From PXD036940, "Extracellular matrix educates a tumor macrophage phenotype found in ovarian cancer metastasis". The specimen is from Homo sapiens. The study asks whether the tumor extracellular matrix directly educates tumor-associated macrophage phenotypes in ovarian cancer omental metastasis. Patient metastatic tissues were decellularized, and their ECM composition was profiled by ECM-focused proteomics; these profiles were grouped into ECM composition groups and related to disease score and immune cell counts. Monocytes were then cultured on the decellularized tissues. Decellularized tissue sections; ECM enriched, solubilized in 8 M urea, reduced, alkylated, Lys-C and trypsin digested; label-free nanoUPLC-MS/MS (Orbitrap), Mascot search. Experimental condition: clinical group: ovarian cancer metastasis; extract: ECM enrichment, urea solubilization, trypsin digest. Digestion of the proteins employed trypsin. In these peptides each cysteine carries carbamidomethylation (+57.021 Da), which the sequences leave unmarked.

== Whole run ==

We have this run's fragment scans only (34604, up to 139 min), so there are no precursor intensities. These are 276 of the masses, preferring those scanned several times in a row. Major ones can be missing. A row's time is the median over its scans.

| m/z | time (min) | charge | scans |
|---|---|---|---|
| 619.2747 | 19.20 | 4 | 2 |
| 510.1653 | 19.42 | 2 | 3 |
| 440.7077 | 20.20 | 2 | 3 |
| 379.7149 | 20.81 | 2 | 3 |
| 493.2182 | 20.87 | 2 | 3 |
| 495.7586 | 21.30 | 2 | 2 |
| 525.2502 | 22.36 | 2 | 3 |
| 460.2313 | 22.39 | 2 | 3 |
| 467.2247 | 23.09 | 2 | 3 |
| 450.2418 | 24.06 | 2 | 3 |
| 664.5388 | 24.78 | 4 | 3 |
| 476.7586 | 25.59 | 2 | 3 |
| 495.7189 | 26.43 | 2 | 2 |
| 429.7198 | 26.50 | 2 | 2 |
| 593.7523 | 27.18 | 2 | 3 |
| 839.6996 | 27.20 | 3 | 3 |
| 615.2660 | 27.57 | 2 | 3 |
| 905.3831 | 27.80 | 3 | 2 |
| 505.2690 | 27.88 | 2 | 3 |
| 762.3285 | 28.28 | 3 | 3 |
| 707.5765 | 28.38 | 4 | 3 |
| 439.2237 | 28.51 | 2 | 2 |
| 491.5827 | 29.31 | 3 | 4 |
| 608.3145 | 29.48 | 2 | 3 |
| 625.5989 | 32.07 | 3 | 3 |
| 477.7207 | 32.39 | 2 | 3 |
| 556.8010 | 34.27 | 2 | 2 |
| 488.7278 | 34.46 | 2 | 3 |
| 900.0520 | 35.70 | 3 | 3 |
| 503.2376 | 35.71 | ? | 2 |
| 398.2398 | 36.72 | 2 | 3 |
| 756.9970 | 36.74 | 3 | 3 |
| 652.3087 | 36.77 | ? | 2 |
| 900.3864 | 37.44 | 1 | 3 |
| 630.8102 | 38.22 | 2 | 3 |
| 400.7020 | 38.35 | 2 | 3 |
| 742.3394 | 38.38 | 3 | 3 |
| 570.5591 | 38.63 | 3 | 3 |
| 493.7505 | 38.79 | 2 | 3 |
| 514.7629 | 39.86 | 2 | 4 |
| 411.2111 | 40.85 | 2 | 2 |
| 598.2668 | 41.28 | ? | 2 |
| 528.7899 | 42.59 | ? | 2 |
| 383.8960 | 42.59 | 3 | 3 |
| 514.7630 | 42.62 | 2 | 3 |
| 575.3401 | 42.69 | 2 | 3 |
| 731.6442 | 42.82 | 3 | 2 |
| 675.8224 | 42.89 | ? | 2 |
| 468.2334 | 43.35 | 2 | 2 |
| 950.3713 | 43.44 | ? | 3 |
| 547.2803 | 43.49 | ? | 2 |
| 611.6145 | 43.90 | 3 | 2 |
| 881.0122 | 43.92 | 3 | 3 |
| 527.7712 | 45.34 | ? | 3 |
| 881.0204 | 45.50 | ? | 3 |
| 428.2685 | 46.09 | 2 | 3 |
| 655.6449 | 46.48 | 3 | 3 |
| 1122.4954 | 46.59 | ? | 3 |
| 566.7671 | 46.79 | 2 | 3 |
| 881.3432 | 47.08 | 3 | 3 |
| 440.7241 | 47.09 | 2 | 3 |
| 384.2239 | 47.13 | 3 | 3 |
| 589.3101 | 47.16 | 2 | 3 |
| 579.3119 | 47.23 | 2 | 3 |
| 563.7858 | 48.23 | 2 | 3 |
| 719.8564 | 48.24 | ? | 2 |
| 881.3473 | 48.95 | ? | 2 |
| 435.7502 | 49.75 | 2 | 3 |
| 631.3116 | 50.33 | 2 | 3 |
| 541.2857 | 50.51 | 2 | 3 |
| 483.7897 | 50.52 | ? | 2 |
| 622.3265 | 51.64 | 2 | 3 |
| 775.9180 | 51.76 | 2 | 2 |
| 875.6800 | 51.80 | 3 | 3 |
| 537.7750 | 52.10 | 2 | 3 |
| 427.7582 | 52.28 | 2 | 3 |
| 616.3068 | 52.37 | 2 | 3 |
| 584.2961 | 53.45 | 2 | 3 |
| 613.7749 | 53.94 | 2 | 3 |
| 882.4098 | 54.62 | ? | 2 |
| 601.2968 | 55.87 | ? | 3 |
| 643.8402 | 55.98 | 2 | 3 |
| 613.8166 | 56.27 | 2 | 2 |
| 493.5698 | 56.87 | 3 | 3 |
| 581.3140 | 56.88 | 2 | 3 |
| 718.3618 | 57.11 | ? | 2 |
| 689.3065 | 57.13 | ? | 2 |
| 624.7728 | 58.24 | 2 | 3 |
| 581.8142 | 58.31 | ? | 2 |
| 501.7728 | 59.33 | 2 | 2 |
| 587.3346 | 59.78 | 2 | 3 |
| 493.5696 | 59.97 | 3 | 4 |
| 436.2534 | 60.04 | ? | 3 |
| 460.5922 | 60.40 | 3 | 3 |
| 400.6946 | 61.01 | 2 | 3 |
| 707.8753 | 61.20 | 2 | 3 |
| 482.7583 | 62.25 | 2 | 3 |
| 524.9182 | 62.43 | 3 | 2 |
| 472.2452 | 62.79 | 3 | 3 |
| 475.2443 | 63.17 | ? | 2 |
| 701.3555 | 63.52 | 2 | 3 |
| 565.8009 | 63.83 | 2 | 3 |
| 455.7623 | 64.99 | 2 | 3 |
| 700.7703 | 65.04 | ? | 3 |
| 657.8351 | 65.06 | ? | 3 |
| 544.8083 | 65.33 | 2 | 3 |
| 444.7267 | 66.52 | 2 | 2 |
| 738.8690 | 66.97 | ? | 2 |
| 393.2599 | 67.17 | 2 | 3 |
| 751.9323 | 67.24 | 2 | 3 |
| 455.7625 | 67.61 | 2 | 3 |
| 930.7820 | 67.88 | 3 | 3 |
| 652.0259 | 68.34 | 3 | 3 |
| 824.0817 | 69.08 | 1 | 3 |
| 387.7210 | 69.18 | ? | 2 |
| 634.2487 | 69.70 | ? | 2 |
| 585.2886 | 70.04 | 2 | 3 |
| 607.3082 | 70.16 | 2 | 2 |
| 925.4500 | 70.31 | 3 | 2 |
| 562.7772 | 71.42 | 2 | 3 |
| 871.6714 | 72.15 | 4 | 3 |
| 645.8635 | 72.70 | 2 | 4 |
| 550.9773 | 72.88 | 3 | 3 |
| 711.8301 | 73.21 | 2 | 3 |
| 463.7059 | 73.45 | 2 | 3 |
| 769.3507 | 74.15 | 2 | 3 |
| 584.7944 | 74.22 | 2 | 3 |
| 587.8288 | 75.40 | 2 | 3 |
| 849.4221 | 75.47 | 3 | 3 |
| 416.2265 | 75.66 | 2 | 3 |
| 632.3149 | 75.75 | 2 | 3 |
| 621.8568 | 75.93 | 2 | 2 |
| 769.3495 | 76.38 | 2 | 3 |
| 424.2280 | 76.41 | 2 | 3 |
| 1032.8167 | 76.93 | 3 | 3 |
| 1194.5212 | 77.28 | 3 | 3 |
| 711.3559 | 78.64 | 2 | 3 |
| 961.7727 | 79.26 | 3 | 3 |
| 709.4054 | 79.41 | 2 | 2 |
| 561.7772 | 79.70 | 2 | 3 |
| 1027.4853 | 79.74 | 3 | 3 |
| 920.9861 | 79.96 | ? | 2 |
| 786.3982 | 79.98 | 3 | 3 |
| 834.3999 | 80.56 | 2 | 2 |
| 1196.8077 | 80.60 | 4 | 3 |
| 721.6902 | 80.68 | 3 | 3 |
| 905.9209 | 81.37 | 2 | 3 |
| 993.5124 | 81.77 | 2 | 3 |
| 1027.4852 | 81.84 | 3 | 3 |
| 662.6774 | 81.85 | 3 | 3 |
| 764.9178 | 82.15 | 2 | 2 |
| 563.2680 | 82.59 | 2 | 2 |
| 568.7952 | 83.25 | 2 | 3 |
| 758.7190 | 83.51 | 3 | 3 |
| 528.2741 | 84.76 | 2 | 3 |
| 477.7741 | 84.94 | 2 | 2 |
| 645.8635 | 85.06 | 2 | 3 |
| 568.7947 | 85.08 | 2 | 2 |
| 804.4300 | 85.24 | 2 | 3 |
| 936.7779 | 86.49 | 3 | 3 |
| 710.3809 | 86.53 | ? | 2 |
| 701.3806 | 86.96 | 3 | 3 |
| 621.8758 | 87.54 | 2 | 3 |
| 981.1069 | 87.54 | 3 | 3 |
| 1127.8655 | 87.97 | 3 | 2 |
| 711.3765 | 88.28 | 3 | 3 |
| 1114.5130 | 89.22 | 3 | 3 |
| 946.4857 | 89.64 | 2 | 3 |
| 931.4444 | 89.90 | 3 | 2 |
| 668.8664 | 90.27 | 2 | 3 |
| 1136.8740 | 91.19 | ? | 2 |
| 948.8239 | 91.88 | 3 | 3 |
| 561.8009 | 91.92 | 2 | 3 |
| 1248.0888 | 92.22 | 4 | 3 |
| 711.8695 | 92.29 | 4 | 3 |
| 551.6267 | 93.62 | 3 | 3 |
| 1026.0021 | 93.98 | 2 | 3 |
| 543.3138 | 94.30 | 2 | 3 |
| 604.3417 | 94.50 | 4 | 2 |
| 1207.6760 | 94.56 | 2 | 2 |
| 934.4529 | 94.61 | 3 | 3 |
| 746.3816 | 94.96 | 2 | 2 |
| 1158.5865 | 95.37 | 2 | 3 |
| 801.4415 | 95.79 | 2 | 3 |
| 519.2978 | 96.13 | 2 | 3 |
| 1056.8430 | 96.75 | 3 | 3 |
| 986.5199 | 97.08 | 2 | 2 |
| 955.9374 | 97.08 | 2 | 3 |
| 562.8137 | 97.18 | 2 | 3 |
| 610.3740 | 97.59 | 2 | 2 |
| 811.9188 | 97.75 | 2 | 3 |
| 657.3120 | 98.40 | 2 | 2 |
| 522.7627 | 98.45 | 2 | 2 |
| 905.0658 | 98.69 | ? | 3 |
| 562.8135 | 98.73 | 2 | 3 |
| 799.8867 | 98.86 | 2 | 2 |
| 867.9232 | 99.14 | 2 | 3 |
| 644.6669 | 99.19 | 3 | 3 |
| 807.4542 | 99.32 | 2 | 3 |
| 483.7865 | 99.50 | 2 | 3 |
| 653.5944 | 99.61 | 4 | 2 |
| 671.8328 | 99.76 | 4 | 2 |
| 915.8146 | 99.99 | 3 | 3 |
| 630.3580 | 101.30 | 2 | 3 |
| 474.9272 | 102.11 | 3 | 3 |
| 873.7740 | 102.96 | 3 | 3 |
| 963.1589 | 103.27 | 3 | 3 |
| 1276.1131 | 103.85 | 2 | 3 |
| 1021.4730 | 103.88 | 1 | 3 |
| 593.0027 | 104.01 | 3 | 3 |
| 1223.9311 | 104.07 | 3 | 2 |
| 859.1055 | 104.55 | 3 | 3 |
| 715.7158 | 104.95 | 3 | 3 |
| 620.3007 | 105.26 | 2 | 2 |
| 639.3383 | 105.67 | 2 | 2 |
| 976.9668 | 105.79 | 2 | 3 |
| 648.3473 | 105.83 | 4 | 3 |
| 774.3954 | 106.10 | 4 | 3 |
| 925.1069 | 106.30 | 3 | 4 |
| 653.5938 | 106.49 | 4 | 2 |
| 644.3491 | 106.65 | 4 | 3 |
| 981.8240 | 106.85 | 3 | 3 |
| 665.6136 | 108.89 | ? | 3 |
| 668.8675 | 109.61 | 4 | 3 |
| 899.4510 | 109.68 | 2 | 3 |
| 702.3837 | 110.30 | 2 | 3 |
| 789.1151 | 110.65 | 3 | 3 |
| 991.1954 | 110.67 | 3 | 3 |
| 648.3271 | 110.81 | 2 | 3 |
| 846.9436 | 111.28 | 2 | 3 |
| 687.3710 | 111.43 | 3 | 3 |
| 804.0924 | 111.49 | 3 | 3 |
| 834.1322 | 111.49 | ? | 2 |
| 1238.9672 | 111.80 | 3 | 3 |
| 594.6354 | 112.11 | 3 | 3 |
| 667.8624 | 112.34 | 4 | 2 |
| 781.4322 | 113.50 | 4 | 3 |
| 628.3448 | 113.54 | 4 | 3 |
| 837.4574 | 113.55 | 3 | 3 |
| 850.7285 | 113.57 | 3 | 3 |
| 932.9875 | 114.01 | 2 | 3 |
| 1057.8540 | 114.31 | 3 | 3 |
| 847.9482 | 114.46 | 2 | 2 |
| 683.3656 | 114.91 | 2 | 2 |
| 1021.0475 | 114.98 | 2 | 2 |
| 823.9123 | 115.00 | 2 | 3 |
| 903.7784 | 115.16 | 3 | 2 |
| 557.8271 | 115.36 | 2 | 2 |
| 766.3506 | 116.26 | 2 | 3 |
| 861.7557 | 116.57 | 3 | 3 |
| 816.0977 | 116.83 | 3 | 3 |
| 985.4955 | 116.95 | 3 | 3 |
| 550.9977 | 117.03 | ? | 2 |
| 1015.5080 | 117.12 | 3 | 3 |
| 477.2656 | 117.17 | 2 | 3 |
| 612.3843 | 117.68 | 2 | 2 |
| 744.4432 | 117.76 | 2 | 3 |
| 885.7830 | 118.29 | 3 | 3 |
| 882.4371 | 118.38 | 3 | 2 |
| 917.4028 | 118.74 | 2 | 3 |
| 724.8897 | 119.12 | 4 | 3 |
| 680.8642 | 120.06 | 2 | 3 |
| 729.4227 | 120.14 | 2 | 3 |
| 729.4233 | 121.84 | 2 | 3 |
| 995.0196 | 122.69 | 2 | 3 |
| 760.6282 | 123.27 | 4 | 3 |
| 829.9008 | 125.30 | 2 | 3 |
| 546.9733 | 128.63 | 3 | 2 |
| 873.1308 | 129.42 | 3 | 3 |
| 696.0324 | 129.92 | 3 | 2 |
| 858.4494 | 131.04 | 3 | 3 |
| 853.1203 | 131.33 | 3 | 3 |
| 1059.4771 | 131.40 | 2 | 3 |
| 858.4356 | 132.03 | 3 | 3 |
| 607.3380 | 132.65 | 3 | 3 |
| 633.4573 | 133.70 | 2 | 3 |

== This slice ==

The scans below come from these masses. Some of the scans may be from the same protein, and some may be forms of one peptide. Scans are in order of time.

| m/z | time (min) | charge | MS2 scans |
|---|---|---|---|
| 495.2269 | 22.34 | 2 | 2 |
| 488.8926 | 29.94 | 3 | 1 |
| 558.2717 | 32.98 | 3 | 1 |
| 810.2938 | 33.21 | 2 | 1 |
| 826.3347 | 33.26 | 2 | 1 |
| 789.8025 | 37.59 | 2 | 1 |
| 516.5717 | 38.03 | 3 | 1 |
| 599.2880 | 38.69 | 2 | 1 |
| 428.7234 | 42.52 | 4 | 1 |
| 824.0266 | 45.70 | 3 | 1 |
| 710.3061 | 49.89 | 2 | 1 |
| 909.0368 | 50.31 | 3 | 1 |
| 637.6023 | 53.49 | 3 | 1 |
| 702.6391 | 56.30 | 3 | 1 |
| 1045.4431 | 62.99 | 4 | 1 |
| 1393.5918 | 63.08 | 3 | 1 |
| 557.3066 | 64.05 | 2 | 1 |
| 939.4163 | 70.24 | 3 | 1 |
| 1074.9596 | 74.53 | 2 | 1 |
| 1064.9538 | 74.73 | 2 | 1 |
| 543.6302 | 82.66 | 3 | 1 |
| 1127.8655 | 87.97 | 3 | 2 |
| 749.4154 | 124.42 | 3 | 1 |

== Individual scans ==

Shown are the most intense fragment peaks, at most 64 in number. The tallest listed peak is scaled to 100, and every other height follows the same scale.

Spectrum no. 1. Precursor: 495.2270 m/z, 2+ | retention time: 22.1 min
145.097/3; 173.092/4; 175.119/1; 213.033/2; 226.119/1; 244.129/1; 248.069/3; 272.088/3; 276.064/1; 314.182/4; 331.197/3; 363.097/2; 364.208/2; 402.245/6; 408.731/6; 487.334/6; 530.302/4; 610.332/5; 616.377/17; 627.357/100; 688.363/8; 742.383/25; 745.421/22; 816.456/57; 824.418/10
Ranked matches:
  SCDPQGAVR	99%
Fragment annotation: 175.119 y1, 402.245 y4, 530.302 y5, 627.357 y6, 314.182 y6^2, 742.383 y7, 248.069 b2, 363.097 b3, 610.332 y6-NH3, 226.119 PQ internal, 276.064 CD internal

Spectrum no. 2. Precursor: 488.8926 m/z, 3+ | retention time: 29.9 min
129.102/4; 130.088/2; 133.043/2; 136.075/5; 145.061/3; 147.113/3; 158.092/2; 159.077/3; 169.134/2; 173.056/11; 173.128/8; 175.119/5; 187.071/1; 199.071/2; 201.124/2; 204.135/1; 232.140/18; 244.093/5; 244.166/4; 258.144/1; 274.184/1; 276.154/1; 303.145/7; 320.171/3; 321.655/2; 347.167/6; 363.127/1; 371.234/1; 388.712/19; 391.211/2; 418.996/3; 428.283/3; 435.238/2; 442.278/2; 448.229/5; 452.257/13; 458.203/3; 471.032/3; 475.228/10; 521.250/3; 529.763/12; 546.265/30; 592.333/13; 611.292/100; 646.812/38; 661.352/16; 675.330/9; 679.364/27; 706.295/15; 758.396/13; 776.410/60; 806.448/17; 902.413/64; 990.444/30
Ranked matches:
  DGAYRPVCAQDGR	99%
Fragment annotation: 175.119 y1, 232.140 y2, 347.167 y3, 475.228 y4, 546.265 y5, 706.295 y6, 902.413 y8, 529.763 y9^2, 611.292 y10^2, 646.812 y11^2, 675.330 y12^2, 173.056 b2, 244.093 b3, 990.444 b9, 158.092 y1-NH3, 458.203 y4-NH3, 521.250 y9-NH3^2, 321.655 b6-H2O^2, 145.061 a2, 320.171 YR internal, 391.211 AYR internal, 448.229 GAYR internal, 133.043 immonium C(cam), 136.075 immonium Y

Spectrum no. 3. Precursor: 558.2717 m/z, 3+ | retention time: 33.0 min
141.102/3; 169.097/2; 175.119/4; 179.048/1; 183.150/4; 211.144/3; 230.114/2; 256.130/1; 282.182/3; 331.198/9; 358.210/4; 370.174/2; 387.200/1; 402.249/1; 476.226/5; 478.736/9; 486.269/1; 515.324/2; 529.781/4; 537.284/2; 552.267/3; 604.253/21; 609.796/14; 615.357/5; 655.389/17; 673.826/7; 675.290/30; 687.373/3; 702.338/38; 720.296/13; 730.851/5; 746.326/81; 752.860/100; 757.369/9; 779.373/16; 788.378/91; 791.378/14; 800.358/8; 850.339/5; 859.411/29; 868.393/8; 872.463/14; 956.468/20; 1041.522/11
Ranked matches:
  PATGQCSCRPGVGGLR	99%
Fragment annotation: 175.119 y1, 402.249 y4, 655.389 y7, 486.269 y9^2, 529.781 y10^2, 609.796 y11^2, 673.826 y12^2, 702.338 y13^2, 752.860 y14^2, 788.378 y15^2, 169.097 b2, 1041.522 y10-NH3, 779.373 y15-H2O^2, 141.102 a2, 552.267 prec-H2O^3, 230.114 ATG internal

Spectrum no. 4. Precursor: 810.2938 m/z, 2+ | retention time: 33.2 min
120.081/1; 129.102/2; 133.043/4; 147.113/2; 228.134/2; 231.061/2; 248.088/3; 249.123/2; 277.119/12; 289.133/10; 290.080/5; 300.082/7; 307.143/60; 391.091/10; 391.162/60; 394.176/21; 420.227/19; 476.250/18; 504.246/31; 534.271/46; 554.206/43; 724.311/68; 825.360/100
Ranked matches:
  DDCEQM(ox)TGLCSCK	99%
Fragment annotation: 147.113 y1, 307.143 y2, 394.176 y3, 554.206 y4, 724.311 y6, 825.360 y7, 231.061 b2, 391.091 b3, 129.102 y1-H2O, 289.133 y2-H2O, 290.080 CE internal, 133.043 immonium C(cam)

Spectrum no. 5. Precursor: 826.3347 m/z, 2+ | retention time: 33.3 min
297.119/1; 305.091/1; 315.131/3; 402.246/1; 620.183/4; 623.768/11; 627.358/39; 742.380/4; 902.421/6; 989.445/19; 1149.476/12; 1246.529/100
Compared with scan 1, this peptide measures about 662.22 Da heavier. Recurring here: scan 1's y4, y6 and y7.
Ranked matches:
  SGCTPCSCDPQGAVR	99%
Fragment annotation: 402.246 y4, 627.358 y6, 742.380 y7, 902.421 y8, 989.445 y9, 1149.476 y10, 1246.529 y11, 623.768 y11^2, 305.091 b3, 620.183 PCSCD internal

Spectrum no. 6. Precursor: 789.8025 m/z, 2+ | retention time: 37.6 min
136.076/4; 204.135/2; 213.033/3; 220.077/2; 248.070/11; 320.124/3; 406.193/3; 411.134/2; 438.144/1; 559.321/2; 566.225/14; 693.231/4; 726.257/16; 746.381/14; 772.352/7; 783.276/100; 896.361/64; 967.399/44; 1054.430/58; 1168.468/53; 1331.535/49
Ranked matches:
  SCYNSALGCCSDGK	99%
Fragment annotation: 204.135 y2, 406.193 y4, 566.225 y5, 726.257 y6, 783.276 y7, 896.361 y8, 967.399 y9, 1054.430 y10, 1168.468 y11, 1331.535 y12, 248.070 b2, 411.134 b3, 220.077 a2, 438.144 CYN internal, 136.076 immonium Y

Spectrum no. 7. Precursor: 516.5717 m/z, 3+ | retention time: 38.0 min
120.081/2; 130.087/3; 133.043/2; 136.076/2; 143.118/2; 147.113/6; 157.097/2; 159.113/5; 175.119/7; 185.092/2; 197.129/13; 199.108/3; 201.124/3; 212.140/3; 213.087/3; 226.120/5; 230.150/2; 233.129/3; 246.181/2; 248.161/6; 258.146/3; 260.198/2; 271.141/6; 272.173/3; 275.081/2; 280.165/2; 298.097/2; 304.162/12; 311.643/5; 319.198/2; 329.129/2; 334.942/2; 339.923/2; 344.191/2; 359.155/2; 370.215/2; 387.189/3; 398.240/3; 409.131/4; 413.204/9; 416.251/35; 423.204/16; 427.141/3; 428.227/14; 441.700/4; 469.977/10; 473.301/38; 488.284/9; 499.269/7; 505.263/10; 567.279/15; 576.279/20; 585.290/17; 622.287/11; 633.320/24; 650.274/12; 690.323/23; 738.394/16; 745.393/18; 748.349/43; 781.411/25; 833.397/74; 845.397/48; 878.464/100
Ranked matches:
  TPSLDAEGSNCPATK	99%
Fragment annotation: 147.113 y1, 248.161 y2, 319.198 y3, 416.251 y4, 576.279 y5, 690.323 y6, 199.108 b2, 585.290 b6, 130.087 y1-NH3, 230.150 y2-H2O, 398.240 y4-H2O, 567.279 b6-H2O, 258.146 a3, 133.043 immonium C(cam)

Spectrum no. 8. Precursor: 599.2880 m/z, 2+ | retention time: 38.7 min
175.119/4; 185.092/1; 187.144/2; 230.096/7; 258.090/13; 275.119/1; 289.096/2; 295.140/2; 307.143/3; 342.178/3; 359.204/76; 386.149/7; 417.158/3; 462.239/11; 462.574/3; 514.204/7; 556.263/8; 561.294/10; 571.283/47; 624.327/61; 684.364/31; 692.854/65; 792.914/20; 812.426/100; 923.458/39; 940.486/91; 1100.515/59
Ranked matches:
  PCQGALPDPSR	99%
Fragment annotation: 175.119 y1, 359.204 y3, 571.283 y5, 684.364 y6, 812.426 y8, 940.486 y9, 1100.515 y10, 258.090 b2, 386.149 b3, 514.204 b5, 342.178 y3-NH3, 923.458 y9-NH3, 230.096 a2, 185.092 PS internal, 289.096 CQ internal, 417.158 CQGA internal

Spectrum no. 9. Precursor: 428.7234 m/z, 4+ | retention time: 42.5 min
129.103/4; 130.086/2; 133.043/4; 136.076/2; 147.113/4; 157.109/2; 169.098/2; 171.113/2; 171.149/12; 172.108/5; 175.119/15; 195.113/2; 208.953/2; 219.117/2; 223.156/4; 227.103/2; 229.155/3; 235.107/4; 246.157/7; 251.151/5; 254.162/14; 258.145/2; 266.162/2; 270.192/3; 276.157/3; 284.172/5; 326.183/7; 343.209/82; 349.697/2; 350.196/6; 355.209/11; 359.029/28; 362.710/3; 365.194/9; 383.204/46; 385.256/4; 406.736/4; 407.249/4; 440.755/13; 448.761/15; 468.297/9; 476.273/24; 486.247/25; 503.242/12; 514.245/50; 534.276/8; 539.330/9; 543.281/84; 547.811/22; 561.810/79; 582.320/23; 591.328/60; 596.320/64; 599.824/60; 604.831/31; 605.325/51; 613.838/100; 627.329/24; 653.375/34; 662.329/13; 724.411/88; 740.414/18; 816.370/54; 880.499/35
Ranked matches:
  RPEMLLRPESCPAR	99%
Fragment annotation: 175.119 y1, 246.157 y2, 343.209 y3, 172.108 y3^2, 503.242 y4, 816.370 y7, 543.281 y9^2, 599.824 y10^2, 254.162 b2, 383.204 b3, 514.245 b4, 627.329 b5, 740.414 b6, 448.761 b7^2, 561.810 b9^2, 605.325 b10^2, 157.109 y1-H2O, 326.183 y3-NH3, 534.276 y9-H2O^2, 365.194 b3-H2O, 596.320 b10-H2O^2, 355.209 a3, 486.247 a4, 169.098 PA internal, 227.103 PE internal, 270.192 LR internal, 133.043 immonium C(cam)

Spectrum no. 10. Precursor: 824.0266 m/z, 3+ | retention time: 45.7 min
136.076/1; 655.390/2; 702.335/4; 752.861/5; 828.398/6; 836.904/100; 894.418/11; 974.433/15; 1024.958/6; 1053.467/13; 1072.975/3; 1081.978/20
Relative to scan 3, the neutral mass is about 797.26 Da heavier. The peaks in common include that scan's y7, y13^2 and y14^2.
Ranked matches:
  GSYGGTCDPATGQCSCRPGVGGLR	90%
Fragment annotation: 655.390 y7, 702.335 y13^2, 752.861 y14^2, 836.904 y16^2, 894.418 y17^2, 974.433 y18^2, 1024.958 y19^2, 1053.467 y20^2, 1081.978 y21^2, 828.398 y16-NH3^2, 1072.975 y21-H2O^2, 136.076 immonium Y

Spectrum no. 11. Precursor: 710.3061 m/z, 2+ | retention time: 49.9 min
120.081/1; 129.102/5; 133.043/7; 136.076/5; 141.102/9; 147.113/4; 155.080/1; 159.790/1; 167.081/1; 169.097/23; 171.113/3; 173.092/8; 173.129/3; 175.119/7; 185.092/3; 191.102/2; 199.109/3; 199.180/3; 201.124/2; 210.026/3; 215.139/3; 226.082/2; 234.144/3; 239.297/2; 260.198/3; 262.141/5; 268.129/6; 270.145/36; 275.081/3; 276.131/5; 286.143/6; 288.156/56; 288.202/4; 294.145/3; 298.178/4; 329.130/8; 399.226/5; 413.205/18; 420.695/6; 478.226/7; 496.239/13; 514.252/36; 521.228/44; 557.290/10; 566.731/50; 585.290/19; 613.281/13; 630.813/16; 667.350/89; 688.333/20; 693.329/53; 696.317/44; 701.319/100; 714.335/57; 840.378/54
Relative to scan 7, this peptide measures about 128.10 Da lighter. The peaks in common include that scan's b2 and b6. Shifted by that mass: scan 7's y3 to 191.102 (y2 here), y4 to 288.156 (y3 here).
Ranked matches:
  TPSLDAEGSNCPAT	99%
Fragment annotation: 191.102 y2, 288.156 y3, 199.109 b2, 286.143 b3, 399.226 b4, 514.252 b5, 585.290 b6, 714.335 b7, 173.092 y2-H2O, 270.145 y3-H2O, 268.129 b3-H2O, 496.239 b5-H2O, 696.317 b7-H2O, 840.378 b9-H2O, 171.113 a2, 298.178 PSL internal, 329.130 CPA internal, 413.205 PSLD internal, 613.281 PSLDAE internal, 133.043 immonium C(cam)

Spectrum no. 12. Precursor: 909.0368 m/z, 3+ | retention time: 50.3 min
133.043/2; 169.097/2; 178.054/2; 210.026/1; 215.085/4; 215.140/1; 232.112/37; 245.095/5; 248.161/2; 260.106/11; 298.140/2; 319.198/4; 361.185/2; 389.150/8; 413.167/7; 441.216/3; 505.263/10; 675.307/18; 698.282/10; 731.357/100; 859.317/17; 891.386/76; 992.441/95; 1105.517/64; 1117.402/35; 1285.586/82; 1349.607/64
Ranked matches:
  CVEESGSAHCVCP(ox)MLTCPEAN(deam)ATK	70%
  CVEESGSAHCVCPM(ox)LTCPEAN(deam)ATK	20%
Fragment annotation for the first candidate: 248.161 y2, 319.198 y3, 505.263 y5, 731.357 y7, 891.386 y8, 992.441 y9, 1105.517 y10, 1349.607 y12, 675.307 y12^2, 260.106 b2, 389.150 b3, 1117.402 b10, 133.043 a1, 232.112 a2, 215.140 LT internal, 245.095 P(ox)M internal, 298.140 PEA internal, 413.167 PEAN(deam) internal

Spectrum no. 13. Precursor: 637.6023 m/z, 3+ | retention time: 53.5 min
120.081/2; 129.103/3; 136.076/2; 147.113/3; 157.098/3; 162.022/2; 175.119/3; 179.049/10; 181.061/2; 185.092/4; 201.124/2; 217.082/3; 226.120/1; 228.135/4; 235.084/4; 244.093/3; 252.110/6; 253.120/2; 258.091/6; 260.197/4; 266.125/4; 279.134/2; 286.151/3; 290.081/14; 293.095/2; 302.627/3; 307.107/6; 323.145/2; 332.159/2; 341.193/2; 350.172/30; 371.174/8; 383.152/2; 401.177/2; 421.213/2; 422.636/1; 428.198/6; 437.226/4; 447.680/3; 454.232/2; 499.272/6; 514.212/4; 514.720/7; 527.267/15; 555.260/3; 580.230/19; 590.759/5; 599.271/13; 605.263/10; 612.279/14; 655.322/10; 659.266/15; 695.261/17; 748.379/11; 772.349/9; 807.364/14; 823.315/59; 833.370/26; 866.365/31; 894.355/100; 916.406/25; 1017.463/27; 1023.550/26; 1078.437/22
Ranked matches:
  HQGPCDQAPSPCLGVQC	99%
Fragment annotation: 179.049 y1, 307.107 y2, 833.370 y7, 266.125 b2, 323.145 b3, 580.230 b5, 695.261 b6, 823.315 b7, 894.355 b8, 447.680 b8^2, 1078.437 b10, 290.081 y2-NH3, 659.266 b12-H2O^2, 866.365 a8, 129.103 GV-CO internal, 157.098 GV internal, 185.092 PS internal, 228.135 VQ internal, 244.093 DQ internal, 258.091 PC internal, 371.174 PCL internal, 428.198 PCLG internal, 527.267 PCLGV internal, 555.260 PSPCL internal, 612.279 PSPCLG internal, 655.322 PCLGVQ internal

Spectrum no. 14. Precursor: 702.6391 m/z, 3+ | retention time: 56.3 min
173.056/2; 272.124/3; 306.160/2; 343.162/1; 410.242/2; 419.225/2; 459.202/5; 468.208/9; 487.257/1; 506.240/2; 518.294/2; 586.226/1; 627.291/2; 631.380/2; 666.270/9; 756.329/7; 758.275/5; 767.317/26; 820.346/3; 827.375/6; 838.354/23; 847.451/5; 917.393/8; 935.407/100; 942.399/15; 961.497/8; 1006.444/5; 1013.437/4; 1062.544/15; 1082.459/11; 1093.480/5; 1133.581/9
Ranked matches:
  ALGPAGCEADASAPATCAEMR	99%
Fragment annotation: 306.160 y2, 506.240 y4, 666.270 y5, 767.317 y6, 838.354 y7, 935.407 y8, 468.208 y8^2, 1006.444 y9, 1093.480 y10, 410.242 b5, 627.291 b7, 756.329 b8, 827.375 b9, 942.399 b10, 1013.437 b11, 820.346 y7-H2O, 917.393 y8-H2O, 459.202 y8-H2O^2, 1082.459 b12-H2O, 586.226 PAGCEA internal

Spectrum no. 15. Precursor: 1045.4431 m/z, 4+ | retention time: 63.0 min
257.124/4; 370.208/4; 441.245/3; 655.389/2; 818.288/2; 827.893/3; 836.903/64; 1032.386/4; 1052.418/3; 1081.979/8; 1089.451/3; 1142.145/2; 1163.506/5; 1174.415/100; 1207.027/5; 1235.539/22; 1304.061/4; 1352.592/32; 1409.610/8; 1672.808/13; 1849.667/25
Ranked matches:
  (carb)-GVGLAGCPSACQCNPHGSYGGTCDPATGQCSCRPGVGGLR	40%
Fragment annotation: 655.389 y7, 1672.808 y16, 836.903 y16^2, 1081.979 y21^2, 1163.506 y22^2, 1207.027 y23^2, 1235.539 y24^2, 1304.061 y25^2, 1352.592 y26^2, 1409.610 y27^2, 1089.451 y30^3, 1142.145 y32^3, 257.124 b3, 370.208 b4, 441.245 b5, 827.893 y16-H2O^2

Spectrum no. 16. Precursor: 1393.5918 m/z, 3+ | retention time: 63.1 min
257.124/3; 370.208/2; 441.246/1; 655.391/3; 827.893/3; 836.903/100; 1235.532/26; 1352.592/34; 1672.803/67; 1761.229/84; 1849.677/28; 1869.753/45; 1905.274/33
Ranked matches:
  (carb)-GVGLAGCPSACQCNPHGSYGGTCDPATGQCSCRPGVGGLR	40%
Fragment annotation: 655.391 y7, 1672.803 y16, 836.903 y16^2, 1235.532 y24^2, 1352.592 y26^2, 1761.229 y33^2, 1869.753 y35^2, 1905.274 y36^2, 257.124 b3, 370.208 b4, 441.246 b5, 827.893 y16-H2O^2

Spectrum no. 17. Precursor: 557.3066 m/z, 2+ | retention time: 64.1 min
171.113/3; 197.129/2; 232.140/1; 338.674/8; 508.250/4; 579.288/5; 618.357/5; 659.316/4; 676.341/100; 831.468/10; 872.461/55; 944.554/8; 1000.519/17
Ranked matches:
  LGAPVPAFEGR	99%
Fragment annotation: 232.140 y2, 508.250 y4, 579.288 y5, 676.341 y6, 338.674 y6^2, 872.461 y8, 1000.519 y10, 171.113 b2, 659.316 y6-NH3, 197.129 PV internal

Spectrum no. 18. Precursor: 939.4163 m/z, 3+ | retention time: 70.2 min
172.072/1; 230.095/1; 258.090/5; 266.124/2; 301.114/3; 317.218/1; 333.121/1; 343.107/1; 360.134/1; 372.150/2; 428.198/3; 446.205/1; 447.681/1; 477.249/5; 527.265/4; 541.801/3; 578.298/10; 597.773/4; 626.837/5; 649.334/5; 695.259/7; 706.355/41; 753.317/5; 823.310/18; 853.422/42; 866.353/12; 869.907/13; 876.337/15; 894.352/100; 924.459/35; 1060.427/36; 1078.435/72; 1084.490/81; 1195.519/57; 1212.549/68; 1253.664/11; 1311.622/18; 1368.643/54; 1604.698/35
Relative to scan 13, this peptide measures about 905.44 Da heavier. Shared peaks include that scan's b2, b6, b7, b8, b8^2 and b10. Shifted by that mass: that scan's y1 to 1084.490 (y10 here), y2 to 1212.549 (y11 here).
Ranked matches:
  HQGPCDQAPSPCLGVQCAFGATCAVK	99%
Fragment annotation: 317.218 y3, 477.249 y4, 578.298 y5, 649.334 y6, 706.355 y7, 853.422 y8, 924.459 y9, 1084.490 y10, 1212.549 y11, 1311.622 y12, 1368.643 y13, 869.907 y16^2, 266.124 b2, 695.259 b6, 823.310 b7, 894.352 b8, 447.681 b8^2, 1078.435 b10, 753.317 b14^2, 1604.698 b15, 1195.519 y11-NH3, 597.773 y11-H2O^2, 876.337 b8-H2O, 1060.427 b10-H2O, 866.353 a8, 230.095 PC-CO internal, 258.090 PC internal, 333.121 ATC internal, 360.134 QCA internal, 428.198 PCLG internal, 527.265 PCLGV internal

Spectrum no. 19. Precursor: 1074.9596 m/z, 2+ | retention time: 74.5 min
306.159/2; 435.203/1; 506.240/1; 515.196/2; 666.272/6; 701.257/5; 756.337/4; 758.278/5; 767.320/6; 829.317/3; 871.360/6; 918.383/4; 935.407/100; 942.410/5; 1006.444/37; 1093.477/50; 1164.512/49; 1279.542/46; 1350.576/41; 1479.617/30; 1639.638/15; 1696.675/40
Compared with scan 14, the neutral mass is about 43.01 Da heavier. Recurring here: that scan's y2, y4, y5, y6, y8, y9 and y10.
Ranked matches:
  (carb)-ALGPAGCEADASAPATCAEMR	60%
Fragment annotation: 306.159 y2, 435.203 y3, 506.240 y4, 666.272 y5, 767.320 y6, 935.407 y8, 1006.444 y9, 1093.477 y10, 1164.512 y11, 1279.542 y12, 1350.576 y13, 1479.617 y14, 1639.638 y15, 1696.675 y16, 918.383 y8-NH3

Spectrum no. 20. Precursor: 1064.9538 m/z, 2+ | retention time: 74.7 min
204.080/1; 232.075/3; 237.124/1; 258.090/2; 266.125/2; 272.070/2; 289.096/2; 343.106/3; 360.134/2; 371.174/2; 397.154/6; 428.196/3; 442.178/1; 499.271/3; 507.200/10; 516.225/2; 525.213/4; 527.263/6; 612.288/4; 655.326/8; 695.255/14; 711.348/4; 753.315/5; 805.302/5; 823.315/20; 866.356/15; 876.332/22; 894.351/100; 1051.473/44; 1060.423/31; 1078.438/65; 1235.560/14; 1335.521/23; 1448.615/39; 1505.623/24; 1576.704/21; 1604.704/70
Compared with scan 13, this peptide measures about 218.11 Da heavier. Shared peaks include that scan's b2, b6, b7, b8 and b10. Moved by the same mass: scan 13's y1 to 397.154 (y3 here), y2 to 525.213 (y4 here), y7 to 1051.473 (y9 here).
Ranked matches:
  HQGPCDQAPSPCLGVQCAF	99%
Fragment annotation: 237.124 y2, 397.154 y3, 525.213 y4, 1051.473 y9, 1235.560 y11, 266.125 b2, 695.255 b6, 823.315 b7, 894.351 b8, 1078.438 b10, 1335.521 b12, 1448.615 b13, 1505.623 b14, 753.315 b14^2, 1604.704 b15, 507.200 y4-H2O, 805.302 b7-H2O, 876.332 b8-H2O, 1060.423 b10-H2O, 866.356 a8, 1576.704 a15, 204.080 CA-CO internal, 232.075 CA internal, 258.090 PC internal, 289.096 QC internal, 360.134 QCA internal, 371.174 PCL internal, 428.196 PCLG internal, 442.178 PSPC internal, 527.263 PCLGV internal, 655.326 PCLGVQ internal

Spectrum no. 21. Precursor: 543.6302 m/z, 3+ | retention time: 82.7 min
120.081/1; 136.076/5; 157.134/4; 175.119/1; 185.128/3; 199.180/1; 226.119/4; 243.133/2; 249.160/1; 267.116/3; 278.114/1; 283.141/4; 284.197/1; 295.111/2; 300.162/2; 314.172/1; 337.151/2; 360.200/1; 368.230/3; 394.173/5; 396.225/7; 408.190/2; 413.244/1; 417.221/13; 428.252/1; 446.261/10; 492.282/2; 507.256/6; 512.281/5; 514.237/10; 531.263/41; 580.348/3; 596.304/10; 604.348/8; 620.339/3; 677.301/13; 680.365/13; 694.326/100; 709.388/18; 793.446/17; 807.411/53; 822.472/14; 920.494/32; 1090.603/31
Ranked matches:
  ALEPQGLLLYNGNAR	99%
Fragment annotation: 175.119 y1, 360.200 y3, 417.221 y4, 531.263 y5, 694.326 y6, 807.411 y7, 920.494 y8, 1090.603 y10, 185.128 b2, 314.172 b3, 596.304 b6, 709.388 b7, 822.472 b8, 514.237 y5-NH3, 677.301 y6-NH3, 157.134 a2, 226.119 PQ internal, 243.133 LE internal, 278.114 YN internal, 283.141 PQG internal, 284.197 GLL internal, 396.225 PQGL internal, 136.076 immonium Y

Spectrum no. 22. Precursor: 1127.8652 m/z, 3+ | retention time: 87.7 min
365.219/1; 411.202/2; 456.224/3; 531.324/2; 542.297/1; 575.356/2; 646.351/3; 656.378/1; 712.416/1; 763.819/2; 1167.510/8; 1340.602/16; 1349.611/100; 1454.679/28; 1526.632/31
Ranked matches:
  GPTFAPLPPVAPLHCAQTPYGCCQDN(deam)ITAAR	55%
Fragment annotation: 531.324 y5, 646.351 y6, 1526.632 y13, 763.819 y13^2, 1167.510 y20^2, 1349.611 y24^2, 1454.679 y26^2, 1340.602 y24-H2O^2, 456.224 b5-H2O, 365.219 PPVA internal, 575.356 PLPPVA internal

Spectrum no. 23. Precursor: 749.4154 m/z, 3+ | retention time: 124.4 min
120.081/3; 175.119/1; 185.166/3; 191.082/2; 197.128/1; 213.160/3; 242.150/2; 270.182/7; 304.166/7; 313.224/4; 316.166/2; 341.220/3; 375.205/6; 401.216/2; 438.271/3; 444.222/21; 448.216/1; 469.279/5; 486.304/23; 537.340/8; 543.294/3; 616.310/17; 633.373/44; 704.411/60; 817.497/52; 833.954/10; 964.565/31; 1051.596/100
Ranked matches:
  VLGAPVPAFEGRSFLAFPTLR at M+1	90%
Fragment annotation: 175.119 y1, 486.304 y4, 633.373 y5, 704.411 y6, 817.497 y7, 964.565 y8, 1051.596 y9, 213.160 b2, 270.182 b3, 341.220 b4, 438.271 b5, 537.340 b6, 469.279 y4-NH3, 185.166 a2, 313.224 a4, 197.128 PV internal, 242.150 LGA internal, 316.166 PAF internal, 120.081 immonium F

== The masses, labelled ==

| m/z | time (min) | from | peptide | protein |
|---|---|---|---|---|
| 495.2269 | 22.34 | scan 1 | SCDPQGAVR | AGRN |
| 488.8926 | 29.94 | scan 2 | DGAYRPVCAQDGR | AGRN |
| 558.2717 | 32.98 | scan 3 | PATGQCSCRPGVGGLR | AGRN |
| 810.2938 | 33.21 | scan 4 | DDCEQM(ox)TGLCSCK | AGRN |
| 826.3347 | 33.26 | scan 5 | SGCTPCSCDPQGAVR | AGRN |
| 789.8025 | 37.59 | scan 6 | SCYNSALGCCSDGK | AGRN |
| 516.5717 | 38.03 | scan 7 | TPSLDAEGSNCPATK | AGRN |
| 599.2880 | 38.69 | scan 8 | PCQGALPDPSR | AGRN |
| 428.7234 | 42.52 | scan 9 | RPEMLLRPESCPAR | AGRN |
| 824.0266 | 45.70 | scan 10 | GSYGGTCDPATGQCSCRPGVGGLR | AGRN |
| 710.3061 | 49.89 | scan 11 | TPSLDAEGSNCPAT | AGRN |
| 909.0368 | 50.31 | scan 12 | CVEESGSAHCVCP(ox)MLTCPEAN(deam)ATK (site uncertain) | AGRN |
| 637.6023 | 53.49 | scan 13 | HQGPCDQAPSPCLGVQC | AGRN |
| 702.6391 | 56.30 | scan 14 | ALGPAGCEADASAPATCAEMR | AGRN |
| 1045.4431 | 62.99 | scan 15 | (carb)-GVGLAGCPSACQCNPHGSYGGTCDPATGQCSCRPGVGGLR (only a guess) | AGRN, if the peptide is right |
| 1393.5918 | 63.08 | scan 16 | (carb)-GVGLAGCPSACQCNPHGSYGGTCDPATGQCSCRPGVGGLR (only a guess) | AGRN, if the peptide is right |
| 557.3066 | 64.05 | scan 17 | LGAPVPAFEGR | AGRN |
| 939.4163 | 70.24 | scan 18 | HQGPCDQAPSPCLGVQCAFGATCAVK | AGRN |
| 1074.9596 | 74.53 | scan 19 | (carb)-ALGPAGCEADASAPATCAEMR (uncertain) | AGRN, if the peptide is right |
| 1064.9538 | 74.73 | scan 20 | HQGPCDQAPSPCLGVQCAF | AGRN |
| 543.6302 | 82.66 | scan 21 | ALEPQGLLLYNGNAR | AGRN |
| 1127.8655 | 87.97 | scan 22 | GPTFAPLPPVAPLHCAQTPYGCCQDN(deam)ITAAR (uncertain) | AGRN, if the peptide is right |
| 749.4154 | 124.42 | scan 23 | VLGAPVPAFEGRSFLAFPTLR at M+1 | AGRN |

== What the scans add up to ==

- Scans 1, 2, 3, 4, 5, 6, 7, 8, 9, 10, 11, 12, 13, 14, 17, 18, 20, 21 and 23: 19 peptides of Agrin (AGRN, O00468). These scans cover residues 319-329, 339-352, 422-434, 457-482, 799-822, 842-869, 885-905, 912-935, 1104-1132, 1369-1389 and 1402-1416 of its 2068 residues. Scans 15, 16, 19 and 22 may belong here too.